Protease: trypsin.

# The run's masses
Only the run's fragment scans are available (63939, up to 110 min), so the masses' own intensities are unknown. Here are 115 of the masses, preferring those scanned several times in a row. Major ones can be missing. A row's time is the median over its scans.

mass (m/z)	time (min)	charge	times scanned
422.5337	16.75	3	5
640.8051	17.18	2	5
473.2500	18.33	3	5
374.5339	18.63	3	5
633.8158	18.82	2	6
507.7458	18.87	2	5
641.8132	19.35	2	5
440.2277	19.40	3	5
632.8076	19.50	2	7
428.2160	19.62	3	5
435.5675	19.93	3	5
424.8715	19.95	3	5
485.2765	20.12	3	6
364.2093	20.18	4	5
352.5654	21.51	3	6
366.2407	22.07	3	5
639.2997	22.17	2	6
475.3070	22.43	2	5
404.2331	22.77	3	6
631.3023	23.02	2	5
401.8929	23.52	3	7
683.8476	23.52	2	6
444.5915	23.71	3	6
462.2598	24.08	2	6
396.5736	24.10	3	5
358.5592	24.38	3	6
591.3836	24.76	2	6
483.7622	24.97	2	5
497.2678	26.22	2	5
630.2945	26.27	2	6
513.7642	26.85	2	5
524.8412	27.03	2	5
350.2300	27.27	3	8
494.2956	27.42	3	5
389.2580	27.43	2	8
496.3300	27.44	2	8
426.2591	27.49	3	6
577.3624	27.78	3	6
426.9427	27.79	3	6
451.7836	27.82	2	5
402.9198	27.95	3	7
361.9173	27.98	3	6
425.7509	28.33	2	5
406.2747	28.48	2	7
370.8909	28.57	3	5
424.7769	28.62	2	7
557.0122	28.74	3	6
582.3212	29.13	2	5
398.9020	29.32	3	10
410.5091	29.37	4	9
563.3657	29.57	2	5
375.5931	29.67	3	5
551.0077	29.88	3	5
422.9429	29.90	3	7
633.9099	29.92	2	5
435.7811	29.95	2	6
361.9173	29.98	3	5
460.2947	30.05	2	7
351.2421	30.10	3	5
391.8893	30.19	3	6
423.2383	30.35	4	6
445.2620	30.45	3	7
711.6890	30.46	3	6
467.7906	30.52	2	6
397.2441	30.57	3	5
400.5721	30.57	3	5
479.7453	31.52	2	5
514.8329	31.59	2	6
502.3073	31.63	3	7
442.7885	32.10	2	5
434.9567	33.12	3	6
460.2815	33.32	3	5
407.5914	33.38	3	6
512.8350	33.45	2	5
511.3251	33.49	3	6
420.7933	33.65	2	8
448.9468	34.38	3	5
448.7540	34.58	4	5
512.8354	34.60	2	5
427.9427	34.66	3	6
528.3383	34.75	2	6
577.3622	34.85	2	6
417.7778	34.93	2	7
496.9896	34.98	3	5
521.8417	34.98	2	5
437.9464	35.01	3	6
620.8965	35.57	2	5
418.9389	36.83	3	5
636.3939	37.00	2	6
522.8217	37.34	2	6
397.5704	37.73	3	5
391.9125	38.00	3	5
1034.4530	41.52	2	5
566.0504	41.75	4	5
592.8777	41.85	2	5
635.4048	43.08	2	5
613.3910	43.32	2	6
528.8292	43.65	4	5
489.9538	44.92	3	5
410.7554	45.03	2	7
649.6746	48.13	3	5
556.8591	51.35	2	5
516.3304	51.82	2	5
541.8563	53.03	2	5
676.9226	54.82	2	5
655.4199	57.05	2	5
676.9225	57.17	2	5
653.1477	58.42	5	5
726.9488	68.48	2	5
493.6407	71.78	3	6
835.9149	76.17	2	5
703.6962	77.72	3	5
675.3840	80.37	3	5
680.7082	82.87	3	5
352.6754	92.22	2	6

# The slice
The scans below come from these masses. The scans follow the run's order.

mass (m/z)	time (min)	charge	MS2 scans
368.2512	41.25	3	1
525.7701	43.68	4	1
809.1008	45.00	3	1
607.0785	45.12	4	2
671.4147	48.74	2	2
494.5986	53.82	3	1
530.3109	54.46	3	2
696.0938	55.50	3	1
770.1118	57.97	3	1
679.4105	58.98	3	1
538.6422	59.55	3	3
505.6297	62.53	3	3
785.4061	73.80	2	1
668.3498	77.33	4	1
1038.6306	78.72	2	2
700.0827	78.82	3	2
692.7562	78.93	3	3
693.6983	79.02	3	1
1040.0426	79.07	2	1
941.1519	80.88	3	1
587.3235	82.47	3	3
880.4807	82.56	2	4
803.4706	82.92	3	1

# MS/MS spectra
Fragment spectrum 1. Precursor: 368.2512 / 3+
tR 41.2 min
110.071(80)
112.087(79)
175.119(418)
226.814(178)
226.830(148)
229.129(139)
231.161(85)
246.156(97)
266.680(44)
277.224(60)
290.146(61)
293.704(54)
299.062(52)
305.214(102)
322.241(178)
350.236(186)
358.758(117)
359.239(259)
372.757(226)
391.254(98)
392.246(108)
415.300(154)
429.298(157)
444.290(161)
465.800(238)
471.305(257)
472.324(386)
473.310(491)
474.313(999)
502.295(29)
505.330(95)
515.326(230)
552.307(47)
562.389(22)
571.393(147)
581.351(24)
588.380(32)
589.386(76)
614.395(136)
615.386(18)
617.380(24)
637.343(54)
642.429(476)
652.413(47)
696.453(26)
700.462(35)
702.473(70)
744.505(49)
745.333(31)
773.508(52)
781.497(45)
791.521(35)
Fragment annotation: 175.119 y1 +R; 246.156 y2 +A; 359.239 y3 +I; 472.324 y4 +L; 571.393 y5 +V; 642.429 y6 +A; 231.161 b1++ +[+304.2071]-R; 266.680 b2++ +A; 744.505 b4 +VL; 372.757 b4++; 429.298 b5++ +I; 229.129 y2-NH3; 515.326 b2-NH3; 614.395 b3-NH3; 112.087 imm. R-NH3; 305.214 cleaved tag
Putative IDs:
1. [+304.2071]-RAVLIAR 95%

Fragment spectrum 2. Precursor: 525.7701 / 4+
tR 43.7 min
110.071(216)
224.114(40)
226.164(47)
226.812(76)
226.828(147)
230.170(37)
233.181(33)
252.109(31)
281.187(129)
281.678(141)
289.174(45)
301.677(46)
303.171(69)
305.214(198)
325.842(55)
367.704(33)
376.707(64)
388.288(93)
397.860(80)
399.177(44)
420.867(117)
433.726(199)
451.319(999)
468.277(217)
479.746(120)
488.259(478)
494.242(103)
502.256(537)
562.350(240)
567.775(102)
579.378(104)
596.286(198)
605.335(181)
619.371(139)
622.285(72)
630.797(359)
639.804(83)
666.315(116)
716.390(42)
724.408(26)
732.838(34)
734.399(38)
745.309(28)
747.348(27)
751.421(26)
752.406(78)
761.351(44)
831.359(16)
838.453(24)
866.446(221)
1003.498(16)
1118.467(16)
Fragment annotation: 451.319 y1 +K[+304.2071]; 226.164 y1++; 579.378 y2 +Q; 751.421 y4 +N[+0.9840]G; 468.277 b1 +[+304.2071]-Y; 605.335 b2 +H; 303.171 b2++; 752.406 b3 +F; 376.707 b3++; 866.446 b4 +N; 433.726 b4++; 1003.498 b5 +H; 502.256 b5++; 567.775 b6++ +M; 596.286 b7++ +G; 397.860 b7+++; 639.804 b8++ +S; 732.838 b10++ +AN[+0.9840]; 761.351 b11++ +G; 562.350 y2-NH3; 281.678 y2-NH3++; 619.371 y3-NH3; 734.399 b3-H2O; 367.704 b3-H2O++; 630.797 b8-H2O++; 666.315 b9-H2O++; 724.408 a3; 838.453 a4; 224.114 internal NH-CO; 252.109 internal NH; 399.177 internal HFN; 110.071 imm. H; 305.214 cleaved tag
Putative IDs:
1. [+304.2071]-YHFNHMGSAN[+0.9840]GQK[+304.2071] 98%

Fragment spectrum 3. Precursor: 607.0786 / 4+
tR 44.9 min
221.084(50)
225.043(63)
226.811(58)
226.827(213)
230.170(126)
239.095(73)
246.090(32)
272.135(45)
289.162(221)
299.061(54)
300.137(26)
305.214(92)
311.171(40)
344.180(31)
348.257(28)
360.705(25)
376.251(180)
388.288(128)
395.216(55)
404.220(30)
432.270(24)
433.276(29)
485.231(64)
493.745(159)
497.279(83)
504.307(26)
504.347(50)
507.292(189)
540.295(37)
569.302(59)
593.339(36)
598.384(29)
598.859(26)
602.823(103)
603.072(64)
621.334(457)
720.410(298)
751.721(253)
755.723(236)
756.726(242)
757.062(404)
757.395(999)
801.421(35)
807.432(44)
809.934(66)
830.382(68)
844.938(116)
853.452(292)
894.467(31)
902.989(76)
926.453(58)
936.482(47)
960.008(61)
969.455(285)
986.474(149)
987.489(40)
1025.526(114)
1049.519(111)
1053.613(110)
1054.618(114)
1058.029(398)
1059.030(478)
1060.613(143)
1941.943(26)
Fragment annotation: 289.162 y2 +NR; 986.474 y8; 493.745 y8++; 497.279 y10+++ +AK[+304.2071]; 809.934 y11++ +E; 540.295 y11+++; 853.452 y12++ +S; 569.302 y12+++; 902.989 y13++ +V; 960.008 y14++ +N; 1025.526 y15++ +M; 376.251 b1 +[+304.2071]-A; 507.292 b2 +M; 621.334 b3 +N; 720.410 b4 +V; 807.432 b5 +S; 936.482 b6 +E; 272.135 y2-NH3; 969.455 y8-NH3; 485.231 y8-NH3++; 801.421 y11-NH3++; 844.938 y12-NH3++; 894.467 y13-NH3++; 348.257 a1; 593.339 a3; 602.823 prec-NH3++++; 305.214 cleaved tag; 603.072 prec-NH3++++ iso1
Putative IDs:
1. [+304.2071]-AMNVSEAK[+304.2071]PM[+15.9949]APRENR 99%

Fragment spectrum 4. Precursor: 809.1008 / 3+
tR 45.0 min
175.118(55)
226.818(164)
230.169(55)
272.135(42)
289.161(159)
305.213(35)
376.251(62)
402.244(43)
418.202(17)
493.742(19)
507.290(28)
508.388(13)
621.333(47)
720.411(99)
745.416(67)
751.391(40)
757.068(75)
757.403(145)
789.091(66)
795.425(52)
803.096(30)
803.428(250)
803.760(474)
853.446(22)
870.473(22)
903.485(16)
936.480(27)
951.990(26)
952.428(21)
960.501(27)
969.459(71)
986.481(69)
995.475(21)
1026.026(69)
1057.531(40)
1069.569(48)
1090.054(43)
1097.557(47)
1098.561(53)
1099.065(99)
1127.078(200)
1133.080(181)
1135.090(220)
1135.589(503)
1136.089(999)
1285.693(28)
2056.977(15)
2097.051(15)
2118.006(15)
Same neutral mass as scan 3, at another charge and at about the same time. Recurring here: that scan's b1, b2, b3, b6, y2, y8, y8++ and y12++.
Fragment annotation: 175.118 y1 +R; 289.161 y2 +N; 418.202 y3 +E; 986.481 y8; 493.742 y8++; 745.416 y10++ +AK[+304.2071]; 853.446 y12++ +SE; 376.251 b1 +[+304.2071]-A; 507.290 b2 +M; 621.333 b3 +N; 936.480 b6 +VSE; 272.135 y2-NH3; 969.459 y8-NH3; 803.096 prec-H2O+++; 803.428 prec-NH3+++; 305.213 cleaved tag; 803.760 prec-NH3+++ iso1
Putative IDs:
1. [+304.2071]-AMNVSEAK[+304.2071]PM[+15.9949]APRENR 99%

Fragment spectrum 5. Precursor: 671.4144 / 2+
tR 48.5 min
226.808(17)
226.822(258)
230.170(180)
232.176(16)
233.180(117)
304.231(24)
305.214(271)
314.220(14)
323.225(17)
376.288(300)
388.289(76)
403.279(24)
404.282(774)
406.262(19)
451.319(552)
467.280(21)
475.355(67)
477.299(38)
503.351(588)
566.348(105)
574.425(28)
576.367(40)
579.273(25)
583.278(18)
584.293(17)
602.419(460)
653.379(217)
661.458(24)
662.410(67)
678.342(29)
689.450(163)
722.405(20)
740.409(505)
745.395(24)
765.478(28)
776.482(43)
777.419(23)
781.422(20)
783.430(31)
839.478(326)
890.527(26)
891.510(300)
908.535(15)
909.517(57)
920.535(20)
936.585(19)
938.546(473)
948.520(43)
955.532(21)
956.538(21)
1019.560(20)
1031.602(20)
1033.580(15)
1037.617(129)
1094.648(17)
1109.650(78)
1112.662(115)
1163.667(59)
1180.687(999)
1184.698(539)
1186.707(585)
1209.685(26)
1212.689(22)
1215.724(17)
Fragment annotation: 451.319 y1 +K[+304.2071]; 566.348 y2 +D; 653.379 y3 +S; 740.409 y4 +S; 839.478 y5 +V; 938.546 y6 +V; 404.282 b1 +[+304.2071]-V; 503.351 b2 +V; 602.419 b3 +V; 689.450 b4 +S; 776.482 b5 +S; 891.510 b6 +D; 722.405 y4-H2O; 920.535 y6-H2O; 376.288 a1; 475.355 a2; 574.425 a3; 661.458 a4; 662.410 prec-H2O++; 305.214 cleaved tag
Putative IDs:
1. [+304.2071]-VVVSSDK[+304.2071] 99%

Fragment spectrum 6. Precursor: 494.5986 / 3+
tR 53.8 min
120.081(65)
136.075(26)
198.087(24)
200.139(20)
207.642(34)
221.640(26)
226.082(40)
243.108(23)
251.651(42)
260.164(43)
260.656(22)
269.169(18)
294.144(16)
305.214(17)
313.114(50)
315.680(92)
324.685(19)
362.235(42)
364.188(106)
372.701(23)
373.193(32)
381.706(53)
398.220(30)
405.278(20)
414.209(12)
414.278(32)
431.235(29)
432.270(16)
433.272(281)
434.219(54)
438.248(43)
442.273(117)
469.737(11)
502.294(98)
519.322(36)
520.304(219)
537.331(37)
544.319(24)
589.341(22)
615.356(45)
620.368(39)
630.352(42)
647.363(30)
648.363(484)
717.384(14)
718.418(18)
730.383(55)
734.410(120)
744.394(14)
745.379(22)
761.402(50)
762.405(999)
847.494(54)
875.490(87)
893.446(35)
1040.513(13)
Fragment annotation: 431.235 y4; 544.319 y5 +L; 615.356 y6 +A; 730.383 y7 +D; 893.446 y8 +Y; 1040.513 y9 +F; 442.273 b1 +[+304.2071]-H; 221.640 b1++; 589.341 b2 +F; 434.219 b4++ +YD; 469.737 b5++ +A; 414.209 y4-NH3; 414.278 a1; 120.081 imm. F; 136.075 imm. Y; 305.214 cleaved tag
Putative IDs:
1. [+304.2071]-HFYDALQGAR 90%

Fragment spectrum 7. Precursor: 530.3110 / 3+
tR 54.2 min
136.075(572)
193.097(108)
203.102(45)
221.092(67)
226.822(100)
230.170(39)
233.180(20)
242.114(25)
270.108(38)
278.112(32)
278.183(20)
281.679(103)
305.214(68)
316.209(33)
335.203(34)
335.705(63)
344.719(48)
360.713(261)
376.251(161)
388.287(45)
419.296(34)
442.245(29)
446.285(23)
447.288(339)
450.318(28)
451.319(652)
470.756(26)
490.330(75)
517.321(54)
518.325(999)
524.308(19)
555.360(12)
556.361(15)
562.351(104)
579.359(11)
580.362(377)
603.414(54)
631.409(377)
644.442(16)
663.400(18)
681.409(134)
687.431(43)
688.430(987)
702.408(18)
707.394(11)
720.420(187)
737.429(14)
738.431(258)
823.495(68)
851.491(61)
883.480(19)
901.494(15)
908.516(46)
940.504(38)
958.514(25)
Fragment annotation: 451.319 y1 +K[+304.2071]; 580.362 y2 +E; 681.409 y3 +T; 738.431 y4 +G; 901.494 y5 +Y; 958.514 y6 +G; 376.251 b1 +[+304.2071]-A; 447.288 b2 +A; 518.325 b3 +A; 631.409 b4 +L; 688.430 b5 +G; 851.491 b6 +Y; 908.516 b7 +G; 562.351 y2-H2O; 281.679 y2-H2O++; 663.400 y3-H2O; 720.420 y4-H2O; 360.713 y4-H2O++; 883.480 y5-H2O; 442.245 y5-H2O++; 940.504 y6-H2O; 470.756 y6-H2O++; 419.296 a2; 490.330 a3; 603.414 a4; 823.495 a6; 524.308 prec-H2O+++; 193.097 internal GY-CO; 221.092 internal GY; 278.112 internal GYG; 136.075 imm. Y; 305.214 cleaved tag
Putative IDs:
1. [+304.2071]-AAALGYGTEK[+304.2071] 99%

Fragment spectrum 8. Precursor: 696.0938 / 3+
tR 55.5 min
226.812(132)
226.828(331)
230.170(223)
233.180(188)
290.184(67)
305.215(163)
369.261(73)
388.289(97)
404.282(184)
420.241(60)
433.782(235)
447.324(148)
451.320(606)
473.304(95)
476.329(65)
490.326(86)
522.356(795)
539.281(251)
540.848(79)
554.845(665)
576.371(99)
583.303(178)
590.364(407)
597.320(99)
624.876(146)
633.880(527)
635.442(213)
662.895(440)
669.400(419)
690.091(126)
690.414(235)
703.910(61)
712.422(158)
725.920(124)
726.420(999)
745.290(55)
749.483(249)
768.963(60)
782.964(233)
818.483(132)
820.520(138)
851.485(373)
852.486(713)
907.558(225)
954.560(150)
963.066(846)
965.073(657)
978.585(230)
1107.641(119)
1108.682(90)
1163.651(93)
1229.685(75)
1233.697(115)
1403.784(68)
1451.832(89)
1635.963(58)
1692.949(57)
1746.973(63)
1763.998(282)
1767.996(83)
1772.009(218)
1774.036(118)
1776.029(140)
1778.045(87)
Fragment annotation: 451.320 y1 +K[+304.2071]; 522.356 y2 +A; 635.442 y3 +I; 749.483 y4 +N; 820.520 y5 +A; 907.558 y6 +S; 978.585 y7 +A; 1107.641 y8 +E; 369.261 b1++ +[+304.2071]-K[+304.2071]; 433.782 b2++ +E; 490.326 b3++ +L; 1108.682 b4 +E; 554.845 b4++; 590.364 b5++ +A; 633.880 b6++ +S; 669.400 b7++ +A; 1451.832 b8 +N; 726.420 b8++; 782.964 b9++ +I; 1635.963 b10 +A; 818.483 b10++; 624.876 b6-H2O++; 690.091 prec-H2O+++; 690.414 prec-NH3+++; 305.215 cleaved tag
Putative IDs:
1. [+304.2071]-K[+304.2071]ELEASANIAK[+304.2071] 99%

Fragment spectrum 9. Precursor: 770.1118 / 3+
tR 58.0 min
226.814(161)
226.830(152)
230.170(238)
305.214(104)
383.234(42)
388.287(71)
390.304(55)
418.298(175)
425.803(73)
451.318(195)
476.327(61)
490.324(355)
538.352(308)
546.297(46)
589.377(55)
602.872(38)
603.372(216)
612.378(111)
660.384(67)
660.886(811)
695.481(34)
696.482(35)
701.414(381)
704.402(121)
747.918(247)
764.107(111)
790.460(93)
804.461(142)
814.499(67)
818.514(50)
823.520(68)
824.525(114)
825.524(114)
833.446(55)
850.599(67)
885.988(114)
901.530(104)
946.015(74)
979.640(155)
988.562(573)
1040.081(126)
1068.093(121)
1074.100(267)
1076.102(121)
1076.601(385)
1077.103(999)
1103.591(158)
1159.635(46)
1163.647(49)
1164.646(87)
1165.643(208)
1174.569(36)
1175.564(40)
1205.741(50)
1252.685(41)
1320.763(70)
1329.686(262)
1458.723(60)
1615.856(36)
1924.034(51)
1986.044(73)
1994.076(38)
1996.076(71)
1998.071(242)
Fragment annotation: 451.318 y1 +K[+304.2071]; 538.352 y2 +S; 701.414 y3 +Y; 814.499 y4 +I; 901.530 y5 +S; 988.562 y6 +S; 1103.591 y7 +N[+0.9840]; 1329.686 y9 +PE; 1458.723 y10 +E; 946.015 y11++ +K[+304.2071]; 418.298 b1 +[+304.2071]-L; 850.599 b2 +K[+304.2071]; 425.803 b2++; 979.640 b3 +E; 490.324 b3++; 1205.741 b5 +PE; 603.372 b5++; 1320.763 b6 +N[+0.9840]; 660.886 b6++; 704.402 b7++ +S; 747.918 b8++ +S; 804.461 b9++ +I; 885.988 b10++ +Y; 390.304 a1; 764.107 prec-H2O+++; 305.214 cleaved tag
Putative IDs:
1. [+304.2071]-LK[+304.2071]EPEN[+0.9840]SSIYSK[+304.2071] 99%

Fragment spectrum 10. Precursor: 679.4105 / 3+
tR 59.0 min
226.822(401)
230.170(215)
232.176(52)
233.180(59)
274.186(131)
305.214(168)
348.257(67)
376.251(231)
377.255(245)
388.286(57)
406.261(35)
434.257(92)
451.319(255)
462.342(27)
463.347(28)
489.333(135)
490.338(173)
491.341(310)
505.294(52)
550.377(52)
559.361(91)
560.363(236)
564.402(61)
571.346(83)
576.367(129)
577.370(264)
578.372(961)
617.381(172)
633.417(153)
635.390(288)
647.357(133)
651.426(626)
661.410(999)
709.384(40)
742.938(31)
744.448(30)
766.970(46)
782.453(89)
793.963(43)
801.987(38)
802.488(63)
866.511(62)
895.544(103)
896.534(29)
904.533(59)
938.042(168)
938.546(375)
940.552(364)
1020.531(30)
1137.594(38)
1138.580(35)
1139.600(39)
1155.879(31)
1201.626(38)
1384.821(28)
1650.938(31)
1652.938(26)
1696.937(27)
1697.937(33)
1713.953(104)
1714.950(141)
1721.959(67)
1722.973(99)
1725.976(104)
Fragment annotation: 451.319 y1 +K[+304.2071]; 782.453 y4 +ETT; 895.544 y5 +I; 801.987 y9++; 434.257 b1 +[+304.2071]-E; 505.294 b2 +A; 709.384 b4 +GF; 571.346 b5++ +K[+304.2071]; 742.938 b8++ +IET; 406.261 a1; 305.214 cleaved tag; 802.488 y9++ iso1
Putative IDs:
1. [+304.2071]-EAGFK[+304.2071]IETTK[+304.2071] 90%

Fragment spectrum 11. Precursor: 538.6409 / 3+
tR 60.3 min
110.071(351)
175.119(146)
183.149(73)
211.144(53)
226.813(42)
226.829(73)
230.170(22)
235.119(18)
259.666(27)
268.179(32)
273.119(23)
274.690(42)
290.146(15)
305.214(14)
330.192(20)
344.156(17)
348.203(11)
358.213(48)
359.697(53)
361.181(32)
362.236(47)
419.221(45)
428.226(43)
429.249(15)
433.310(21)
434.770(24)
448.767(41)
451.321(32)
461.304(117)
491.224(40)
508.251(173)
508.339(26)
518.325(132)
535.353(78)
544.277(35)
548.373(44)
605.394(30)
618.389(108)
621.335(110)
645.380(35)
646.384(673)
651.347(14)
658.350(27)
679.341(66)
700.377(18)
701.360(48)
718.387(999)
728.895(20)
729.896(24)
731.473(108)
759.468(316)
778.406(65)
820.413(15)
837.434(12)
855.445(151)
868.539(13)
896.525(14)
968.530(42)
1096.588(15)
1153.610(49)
Fragment annotation: 175.119 y1 +R; 290.146 y2 +D; 361.181 y3 +A; 508.251 y4 +F; 621.335 y5 +I; 718.387 y6 +P; 359.697 y6++; 855.445 y7 +H; 428.226 y7++; 968.530 y8 +I; 1096.588 y9 +Q; 1153.610 y10 +G; 362.236 b1 +[+304.2071]-G; 461.304 b2 +V; 518.325 b3 +G; 646.384 b4 +Q; 759.468 b5 +I; 896.525 b6 +H; 448.767 b6++; 273.119 y2-NH3; 344.156 y3-NH3; 491.224 y4-NH3; 700.377 y6-H2O; 701.360 y6-NH3; 837.434 y7-H2O; 419.221 y7-H2O++; 433.310 a2; 618.389 a4; 731.473 a5; 183.149 internal PI-CO; 211.144 internal PI; 235.119 internal HP; 348.203 internal IHP; 358.213 internal PIF; 429.249 internal PIFA; 544.277 internal PIFAD; 110.071 imm. H; 305.214 cleaved tag
Putative IDs:
1. [+304.2071]-GVGQIHPIFADR 99%

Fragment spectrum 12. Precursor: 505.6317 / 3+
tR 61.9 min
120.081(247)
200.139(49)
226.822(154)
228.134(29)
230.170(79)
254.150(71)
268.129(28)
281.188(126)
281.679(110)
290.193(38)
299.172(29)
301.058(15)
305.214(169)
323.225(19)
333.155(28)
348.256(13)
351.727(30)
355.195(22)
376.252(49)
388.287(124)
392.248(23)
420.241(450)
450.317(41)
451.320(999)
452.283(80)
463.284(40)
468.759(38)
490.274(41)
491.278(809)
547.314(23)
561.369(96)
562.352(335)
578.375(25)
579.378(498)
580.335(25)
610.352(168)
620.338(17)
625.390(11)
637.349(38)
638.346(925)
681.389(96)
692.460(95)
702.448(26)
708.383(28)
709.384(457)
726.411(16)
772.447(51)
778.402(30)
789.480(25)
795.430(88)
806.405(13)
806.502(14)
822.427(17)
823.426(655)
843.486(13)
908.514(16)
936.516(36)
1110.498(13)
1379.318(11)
Fragment annotation: 451.320 y1 +K[+304.2071]; 579.378 y2 +Q; 290.193 y2++; 692.460 y3 +I; 806.502 y4 +N; 452.283 b1 +[+304.2071]-F; 580.335 b2 +Q; 709.384 b3 +E; 823.426 b4 +N; 936.516 b5 +I; 561.369 y2-H2O; 562.352 y2-NH3; 281.679 y2-NH3++; 789.480 y4-NH3; 806.405 b4-NH3; 681.389 a3; 795.430 a4; 908.514 a5; 200.139 internal NI-CO; 228.134 internal NI; 120.081 imm. F; 305.214 cleaved tag
Putative IDs:
1. [+304.2071]-FQENIQK[+304.2071] 75%

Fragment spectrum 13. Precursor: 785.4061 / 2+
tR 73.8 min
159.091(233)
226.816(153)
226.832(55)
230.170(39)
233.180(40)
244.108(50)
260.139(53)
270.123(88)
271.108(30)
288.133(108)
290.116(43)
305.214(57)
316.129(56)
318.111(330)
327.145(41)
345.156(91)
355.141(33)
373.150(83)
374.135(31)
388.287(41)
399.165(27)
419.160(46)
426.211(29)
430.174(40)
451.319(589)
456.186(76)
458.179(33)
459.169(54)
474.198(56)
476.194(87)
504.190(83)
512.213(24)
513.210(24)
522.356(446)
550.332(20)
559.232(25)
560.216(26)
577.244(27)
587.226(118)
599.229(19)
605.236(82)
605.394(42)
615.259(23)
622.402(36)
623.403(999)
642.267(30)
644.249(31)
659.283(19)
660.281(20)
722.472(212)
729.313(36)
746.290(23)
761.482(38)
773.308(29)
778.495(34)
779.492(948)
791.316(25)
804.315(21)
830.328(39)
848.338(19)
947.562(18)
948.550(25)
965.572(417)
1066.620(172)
Fragment annotation: 451.319 y1 +K[+304.2071]; 522.356 y2 +A; 623.403 y3 +T; 722.472 y4 +V; 779.492 y5 +G; 965.572 y6 +W; 1066.620 y7 +T; 318.111 b3 +MGE; 504.190 b4 +W; 605.236 b5 +T; 791.316 b6 +W; 848.338 b7 +G; 605.394 y3-H2O; 761.482 y5-H2O; 947.562 y6-H2O; 948.550 y6-NH3; 587.226 b5-H2O; 773.308 b6-H2O; 830.328 b7-H2O; 290.116 a3; 476.194 a4; 577.244 a5; 244.108 internal WG; 260.139 internal WT-CO; 270.123 internal WT-H2O; 288.133 internal WT; 316.129 internal EW; 327.145 internal TWG-H2O; 345.156 internal TWG; 355.141 internal GEW-H2O; 373.150 internal GEW; 474.198 internal GEWT; 159.091 imm. W; 305.214 cleaved tag
Putative IDs:
1. MGEWTWGVTAK[+304.2071] 99%

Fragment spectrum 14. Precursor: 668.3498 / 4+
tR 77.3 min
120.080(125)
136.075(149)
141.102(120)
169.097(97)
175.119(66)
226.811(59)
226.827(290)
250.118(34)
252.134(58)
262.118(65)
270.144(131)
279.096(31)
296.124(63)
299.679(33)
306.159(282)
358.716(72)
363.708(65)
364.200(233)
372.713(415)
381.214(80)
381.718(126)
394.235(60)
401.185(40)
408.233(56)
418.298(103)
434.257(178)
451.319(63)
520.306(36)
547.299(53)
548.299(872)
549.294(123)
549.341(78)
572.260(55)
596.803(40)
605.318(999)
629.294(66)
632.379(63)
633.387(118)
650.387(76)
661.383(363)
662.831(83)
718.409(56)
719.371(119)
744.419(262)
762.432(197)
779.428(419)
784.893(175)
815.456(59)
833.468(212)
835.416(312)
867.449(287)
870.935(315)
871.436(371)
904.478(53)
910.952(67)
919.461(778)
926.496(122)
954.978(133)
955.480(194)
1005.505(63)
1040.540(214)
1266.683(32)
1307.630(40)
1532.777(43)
Fragment annotation: 175.119 y1 +R; 306.159 y2 +M; 572.260 y4 +HE; 867.449 y7 +PVV; 605.318 y9++ +WR; 662.831 y10++ +D; 719.371 y11++ +I; 784.893 y12++ +M; 835.416 y13++ +T; 870.935 y14++ +A; 919.461 y15++ +P; 954.978 y16++ +A; 1005.505 y17++ +T; 434.257 b1 +[+304.2071]-Q[+0.9840]; 548.299 b2 +N; 661.383 b3 +L; 762.432 b4 +T; 833.468 b5 +A; 596.803 y9-NH3++; 1307.630 y10-NH3; 910.952 y15-NH3++; 744.419 b4-H2O; 815.456 b5-H2O; 520.306 a2; 633.387 a3; 141.102 internal AP-CO; 169.097 internal AP; 252.134 internal TAP-H2O; 270.144 internal TAP; 401.185 internal PATM; 629.294 internal PATMID; 871.436 y14++ iso1; 955.480 y16++ iso1
Putative IDs:
1. [+304.2071]-Q[+0.9840]NLTAPATMIDWRPVVHEMR 99%

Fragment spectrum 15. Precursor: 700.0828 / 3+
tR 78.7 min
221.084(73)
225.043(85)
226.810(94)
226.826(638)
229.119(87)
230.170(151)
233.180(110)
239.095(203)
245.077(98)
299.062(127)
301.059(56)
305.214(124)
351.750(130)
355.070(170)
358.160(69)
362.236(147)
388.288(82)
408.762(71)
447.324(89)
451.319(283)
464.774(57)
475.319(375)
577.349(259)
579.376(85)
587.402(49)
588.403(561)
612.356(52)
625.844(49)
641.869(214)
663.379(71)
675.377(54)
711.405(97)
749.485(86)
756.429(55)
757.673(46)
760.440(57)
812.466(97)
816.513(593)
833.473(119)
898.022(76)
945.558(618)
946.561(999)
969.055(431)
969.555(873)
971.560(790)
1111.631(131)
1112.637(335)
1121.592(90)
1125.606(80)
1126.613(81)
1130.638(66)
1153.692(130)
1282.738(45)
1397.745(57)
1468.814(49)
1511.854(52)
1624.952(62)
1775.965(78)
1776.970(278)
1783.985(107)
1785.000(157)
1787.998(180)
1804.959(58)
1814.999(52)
Fragment annotation: nothing assigned
Putative IDs: unassigned

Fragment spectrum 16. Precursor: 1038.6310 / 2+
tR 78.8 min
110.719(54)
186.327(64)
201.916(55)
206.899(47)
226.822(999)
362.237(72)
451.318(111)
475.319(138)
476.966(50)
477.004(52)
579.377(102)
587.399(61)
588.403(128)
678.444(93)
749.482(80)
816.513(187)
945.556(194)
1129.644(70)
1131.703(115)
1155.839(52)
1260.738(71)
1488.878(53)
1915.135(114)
Fragment annotation: 451.318 y1 +K[+304.2071]; 579.377 y2 +Q; 678.444 y3 +V; 749.482 y4 +A; 1131.703 y8; 1260.738 y9 +E; 362.237 b1 +[+304.2071]-G; 475.319 b2 +I; 588.403 b3 +I; 816.513 b5 +LD; 945.556 b6 +E; 1129.644 b8 +PS
Putative IDs:
1. [+304.2071]-GIILDEPSVVAVQK[+304.2071] 99%

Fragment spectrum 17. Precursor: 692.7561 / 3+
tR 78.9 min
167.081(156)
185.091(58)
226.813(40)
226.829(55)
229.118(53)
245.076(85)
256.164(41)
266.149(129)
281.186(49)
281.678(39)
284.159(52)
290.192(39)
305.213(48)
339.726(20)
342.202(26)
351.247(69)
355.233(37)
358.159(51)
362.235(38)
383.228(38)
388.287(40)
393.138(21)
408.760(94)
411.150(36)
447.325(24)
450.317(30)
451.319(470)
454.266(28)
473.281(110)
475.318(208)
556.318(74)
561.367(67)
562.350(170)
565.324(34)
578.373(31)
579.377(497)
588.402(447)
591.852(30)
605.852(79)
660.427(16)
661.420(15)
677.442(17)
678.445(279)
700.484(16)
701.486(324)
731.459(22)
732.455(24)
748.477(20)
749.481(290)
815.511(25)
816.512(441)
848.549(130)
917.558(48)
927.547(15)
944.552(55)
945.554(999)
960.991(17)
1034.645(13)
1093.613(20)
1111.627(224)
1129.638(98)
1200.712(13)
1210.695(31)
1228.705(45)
Same neutral mass as scan 16, at another charge and at about the same time. Shared peaks include that scan's b3, b5, b6, b8, y1, y2, y3 and y4.
Fragment annotation: 451.319 y1 +K[+304.2071]; 579.377 y2 +Q; 290.192 y2++; 678.445 y3 +V; 339.726 y3++; 749.481 y4 +A; 848.549 y5 +V; 1034.645 y7 +SV; 362.235 b1 +[+304.2071]-G; 475.318 b2 +I; 588.402 b3 +I; 701.486 b4 +L; 816.512 b5 +D; 945.554 b6 +E; 1129.638 b8 +PS; 1228.705 b9 +V; 561.367 y2-H2O; 562.350 y2-NH3; 281.678 y2-NH3++; 661.420 y3-NH3; 732.455 y4-NH3; 927.547 b6-H2O; 1111.627 b8-H2O; 1210.695 b9-H2O; 447.325 a2; 917.558 a6; 1200.712 a9; 167.081 internal PS-H2O; 185.091 internal PS; 229.118 internal LD; 245.076 internal DE; 266.149 internal PSV-H2O; 284.159 internal PSV; 342.202 internal ILD; 358.159 internal LDE; 383.228 internal PSVV; 454.266 internal PSVVA; 305.213 cleaved tag
Putative IDs:
1. [+304.2071]-GIILDEPSVVAVQK[+304.2071] 99%

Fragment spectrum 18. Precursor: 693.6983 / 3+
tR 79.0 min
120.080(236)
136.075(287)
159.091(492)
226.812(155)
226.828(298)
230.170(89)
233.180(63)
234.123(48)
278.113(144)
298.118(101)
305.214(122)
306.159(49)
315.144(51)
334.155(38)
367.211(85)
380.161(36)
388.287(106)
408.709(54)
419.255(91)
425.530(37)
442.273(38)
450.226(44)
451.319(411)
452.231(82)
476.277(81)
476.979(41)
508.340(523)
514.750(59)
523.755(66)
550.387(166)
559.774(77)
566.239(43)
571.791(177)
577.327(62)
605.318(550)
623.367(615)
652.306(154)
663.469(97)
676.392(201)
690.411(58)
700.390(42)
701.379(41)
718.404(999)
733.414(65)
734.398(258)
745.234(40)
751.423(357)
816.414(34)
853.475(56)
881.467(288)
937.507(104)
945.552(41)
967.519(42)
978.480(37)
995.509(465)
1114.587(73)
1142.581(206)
Fragment annotation: 451.319 y1 +K[+304.2071]; 508.340 y2 +G; 623.367 y3 +D; 751.423 y4 +Q; 937.507 y5 +W; 419.255 b1 +[+304.2071]-N; 476.277 b2 +G; 605.318 b3 +E; 718.404 b4 +L; 881.467 b5 +Y; 995.509 b6 +N; 1142.581 b7 +F; 733.414 y4-H2O; 734.398 y4-NH3; 367.211 y4-H2O++; 700.390 b4-H2O; 701.379 b4-NH3; 978.480 b6-NH3; 577.327 a3; 690.411 a4; 853.475 a5; 967.519 a6; 1114.587 a7; 278.113 internal YN; 306.159 internal FW-CO; 315.144 internal WQ; 334.155 internal FW; 120.080 imm. F; 136.075 imm. Y; 159.091 imm. W; 305.214 cleaved tag
Putative IDs:
1. [+304.2071]-NGELYNFWQDGK[+304.2071] 99%

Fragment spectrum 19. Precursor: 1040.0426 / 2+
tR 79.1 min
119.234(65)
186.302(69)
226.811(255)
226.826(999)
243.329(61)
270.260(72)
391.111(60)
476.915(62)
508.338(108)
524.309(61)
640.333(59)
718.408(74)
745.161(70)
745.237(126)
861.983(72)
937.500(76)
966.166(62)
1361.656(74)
Same neutral mass as scan 18, in a different charge state and at about the same time. The peaks in common include scan 18's b4, y2 and y5.
Fragment annotation: 508.338 y2 +GK[+304.2071]; 937.500 y5 +WQD; 1361.656 y8 +YNF; 718.408 b4
Putative IDs:
1. [+304.2071]-NGELYNFWQDGK[+304.2071] 90%

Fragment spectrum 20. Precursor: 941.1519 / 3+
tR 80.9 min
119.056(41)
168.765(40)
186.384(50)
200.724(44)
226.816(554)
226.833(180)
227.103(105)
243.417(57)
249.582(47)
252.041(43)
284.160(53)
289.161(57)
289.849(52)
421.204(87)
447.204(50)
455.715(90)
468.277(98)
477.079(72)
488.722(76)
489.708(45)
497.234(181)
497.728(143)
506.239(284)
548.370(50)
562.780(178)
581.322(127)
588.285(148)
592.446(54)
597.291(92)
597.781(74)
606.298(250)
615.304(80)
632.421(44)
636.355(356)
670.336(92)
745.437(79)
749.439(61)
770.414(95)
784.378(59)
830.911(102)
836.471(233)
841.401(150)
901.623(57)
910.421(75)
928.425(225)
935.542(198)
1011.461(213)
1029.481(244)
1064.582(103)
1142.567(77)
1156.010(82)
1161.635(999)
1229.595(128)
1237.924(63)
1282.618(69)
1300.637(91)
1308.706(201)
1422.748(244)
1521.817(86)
Fragment annotation: 289.161 y3 +GGR; 636.355 y6 +PLH; 749.439 y7 +L; 836.471 y8 +S; 935.542 y9 +V; 1064.582 y10 +E; 1161.635 y11 +P; 581.322 y11++; 1308.706 y12 +F; 1422.748 y13 +N; 1521.817 y14 +V; 468.277 b1 +[+304.2071]-Y; 670.336 b3 +SD; 784.378 b4 +N; 841.401 b5 +G; 928.425 b6 +S; 1029.481 b7 +T; 1142.567 b8 +L; 1229.595 b9 +S; 1300.637 b10 +A; 910.421 b6-H2O; 1011.461 b7-H2O; 1282.618 b10-H2O; 227.103 internal PE
Putative IDs:
1. [+304.2071]-YSDNGSTLSAVNFPEVSLPLHGGR 99%

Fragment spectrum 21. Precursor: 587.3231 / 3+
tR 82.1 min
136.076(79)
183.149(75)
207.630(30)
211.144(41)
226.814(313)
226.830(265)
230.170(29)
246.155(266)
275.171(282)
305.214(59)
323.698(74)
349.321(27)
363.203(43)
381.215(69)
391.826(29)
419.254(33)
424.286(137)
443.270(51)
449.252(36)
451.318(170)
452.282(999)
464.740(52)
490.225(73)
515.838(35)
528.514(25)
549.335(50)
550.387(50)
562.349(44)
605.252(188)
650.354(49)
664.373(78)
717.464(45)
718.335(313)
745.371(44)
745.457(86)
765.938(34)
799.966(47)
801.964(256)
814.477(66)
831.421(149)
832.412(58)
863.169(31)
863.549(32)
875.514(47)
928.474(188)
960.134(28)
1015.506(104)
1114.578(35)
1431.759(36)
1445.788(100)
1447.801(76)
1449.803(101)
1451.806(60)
Fragment annotation: 246.155 y2 +AR; 490.225 y4 +ED; 605.252 y5 +D; 718.335 y6 +L; 831.421 y7 +L; 928.474 y8 +P; 464.740 y8++; 1015.506 y9 +S; 1114.578 y10 +V; 452.282 b1 +[+304.2071]-F; 549.335 b2 +P; 745.457 b4 +PV; 814.477 b5-H2O; 424.286 a1; 717.464 a4; 183.149 internal PL-CO; 211.144 internal PL; 381.215 internal PPVS; 305.214 cleaved tag
Putative IDs:
1. [+304.2071]-FPPVSPLLDEDAR 99%

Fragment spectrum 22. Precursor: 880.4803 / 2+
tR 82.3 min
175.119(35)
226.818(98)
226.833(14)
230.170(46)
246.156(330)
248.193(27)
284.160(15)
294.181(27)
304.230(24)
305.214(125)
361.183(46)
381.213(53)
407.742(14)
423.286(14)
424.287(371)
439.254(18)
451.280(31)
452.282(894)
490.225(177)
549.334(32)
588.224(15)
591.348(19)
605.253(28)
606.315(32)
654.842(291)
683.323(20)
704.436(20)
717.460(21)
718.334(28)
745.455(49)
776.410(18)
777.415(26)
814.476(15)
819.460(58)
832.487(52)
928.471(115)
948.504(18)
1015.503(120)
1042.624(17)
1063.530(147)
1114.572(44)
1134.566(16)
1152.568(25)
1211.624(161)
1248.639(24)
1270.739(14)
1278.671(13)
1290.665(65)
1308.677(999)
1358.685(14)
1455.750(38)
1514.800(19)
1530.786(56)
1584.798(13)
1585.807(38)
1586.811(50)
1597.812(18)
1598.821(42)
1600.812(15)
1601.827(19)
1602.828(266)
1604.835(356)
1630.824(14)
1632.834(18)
Same neutral mass as scan 21, at another charge and at about the same time. Shared peaks include that scan's b4, y2, y4, y5, y6, y8, y9 and y10.
Fragment annotation: 175.119 y1 +R; 246.156 y2 +A; 361.183 y3 +D; 490.225 y4 +E; 605.253 y5 +D; 718.334 y6 +L; 928.471 y8 +PL; 1015.503 y9 +S; 1114.572 y10 +V; 1211.624 y11 +P; 606.315 y11++; 1308.677 y12 +P; 654.842 y12++; 452.282 b1 +[+304.2071]-F; 549.334 b2 +P; 745.455 b4 +PV; 832.487 b5 +S; 1042.624 b7 +PL; 1270.739 b9 +LD; 1514.800 b11 +ED; 588.224 y5-NH3; 1290.665 y12-H2O; 814.476 b5-H2O; 424.287 a1; 717.460 a4; 284.160 internal PVS; 294.181 internal PPV; 381.213 internal PPVS; 439.254 internal PLLD; 591.348 internal PPVSPL; 683.323 internal PLLDED; 305.214 cleaved tag
Putative IDs:
1. [+304.2071]-FPPVSPLLDEDAR 99%

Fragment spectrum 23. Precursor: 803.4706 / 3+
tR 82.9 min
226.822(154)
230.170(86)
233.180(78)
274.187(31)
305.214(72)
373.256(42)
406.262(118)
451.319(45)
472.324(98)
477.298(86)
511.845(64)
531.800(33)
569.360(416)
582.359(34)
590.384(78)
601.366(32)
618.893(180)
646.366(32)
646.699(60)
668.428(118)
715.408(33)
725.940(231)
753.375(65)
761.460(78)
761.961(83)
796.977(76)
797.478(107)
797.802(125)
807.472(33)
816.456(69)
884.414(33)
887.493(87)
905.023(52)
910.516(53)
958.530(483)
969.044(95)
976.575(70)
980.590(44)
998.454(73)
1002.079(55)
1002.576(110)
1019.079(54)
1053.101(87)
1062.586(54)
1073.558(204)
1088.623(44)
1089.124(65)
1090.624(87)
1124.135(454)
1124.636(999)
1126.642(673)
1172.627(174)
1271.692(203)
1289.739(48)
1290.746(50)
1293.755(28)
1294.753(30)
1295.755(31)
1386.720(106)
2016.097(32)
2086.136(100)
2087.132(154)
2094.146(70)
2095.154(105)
Fragment annotation: 274.187 y2 +VR; 373.256 y3 +V; 472.324 y4 +V; 601.366 y5 +E; 715.408 y6 +N; 816.456 y7 +T; 887.493 y8 +A; 958.530 y9 +A; 1073.558 y10 +D; 1172.627 y11 +V; 1271.692 y12 +V; 1386.720 y13 +D; 1002.079 y16++ +ALK[+304.2071]; 406.262 b1 +[+304.2071]-T; 477.298 b2 +A; 590.384 b3 +L; 511.845 b4++ +K[+304.2071]; 569.360 b5++ +D; 618.893 b6++ +V; 668.428 b7++ +V; 725.940 b8++ +D; 761.460 b9++ +A; 796.977 b10++ +A; 969.044 b13++ +TNE; 797.802 prec-NH3+++; 305.214 cleaved tag; 761.961 b9++ iso1; 797.478 b10++ iso1; 1002.576 y16++ iso1
Putative IDs:
1. [+304.2071]-TALK[+304.2071]DVVDAATNEVVVR 99%
Another precursor seems to contribute: [+304.2071]-ADFDMNYWPTGPQMK[+304.2071], 3+, precursor 803.73. Ions: 451.319 y1; 582.359 y2; 753.375 b4; 807.472 y4; 884.414 b5; 998.454 b6; 1062.586 y7

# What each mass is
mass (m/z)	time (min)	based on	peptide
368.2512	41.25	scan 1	[+304.2071]-RAVLIAR
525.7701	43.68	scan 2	[+304.2071]-YHFNHMGSAN[+0.9840]GQK[+304.2071]
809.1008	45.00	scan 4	[+304.2071]-AMNVSEAK[+304.2071]PM[+15.9949]APRENR
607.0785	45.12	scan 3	[+304.2071]-AMNVSEAK[+304.2071]PM[+15.9949]APRENR
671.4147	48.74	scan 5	[+304.2071]-VVVSSDK[+304.2071]
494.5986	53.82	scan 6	[+304.2071]-HFYDALQGAR
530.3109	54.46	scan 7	[+304.2071]-AAALGYGTEK[+304.2071]
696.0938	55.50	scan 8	[+304.2071]-K[+304.2071]ELEASANIAK[+304.2071]
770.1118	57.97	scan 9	[+304.2071]-LK[+304.2071]EPEN[+0.9840]SSIYSK[+304.2071]
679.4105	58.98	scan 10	[+304.2071]-EAGFK[+304.2071]IETTK[+304.2071]
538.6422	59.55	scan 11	[+304.2071]-GVGQIHPIFADR
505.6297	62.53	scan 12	[+304.2071]-FQENIQK[+304.2071] (uncertain)
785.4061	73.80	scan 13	MGEWTWGVTAK[+304.2071]
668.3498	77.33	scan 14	[+304.2071]-Q[+0.9840]NLTAPATMIDWRPVVHEMR
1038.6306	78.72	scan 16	[+304.2071]-GIILDEPSVVAVQK[+304.2071]
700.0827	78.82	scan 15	unlabelled
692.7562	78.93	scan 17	[+304.2071]-GIILDEPSVVAVQK[+304.2071]
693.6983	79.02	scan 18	[+304.2071]-NGELYNFWQDGK[+304.2071]
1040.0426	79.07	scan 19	[+304.2071]-NGELYNFWQDGK[+304.2071]
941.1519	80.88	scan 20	[+304.2071]-YSDNGSTLSAVNFPEVSLPLHGGR
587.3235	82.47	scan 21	[+304.2071]-FPPVSPLLDEDAR
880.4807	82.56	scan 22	[+304.2071]-FPPVSPLLDEDAR
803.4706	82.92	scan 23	[+304.2071]-TALK[+304.2071]DVVDAATNEVVVR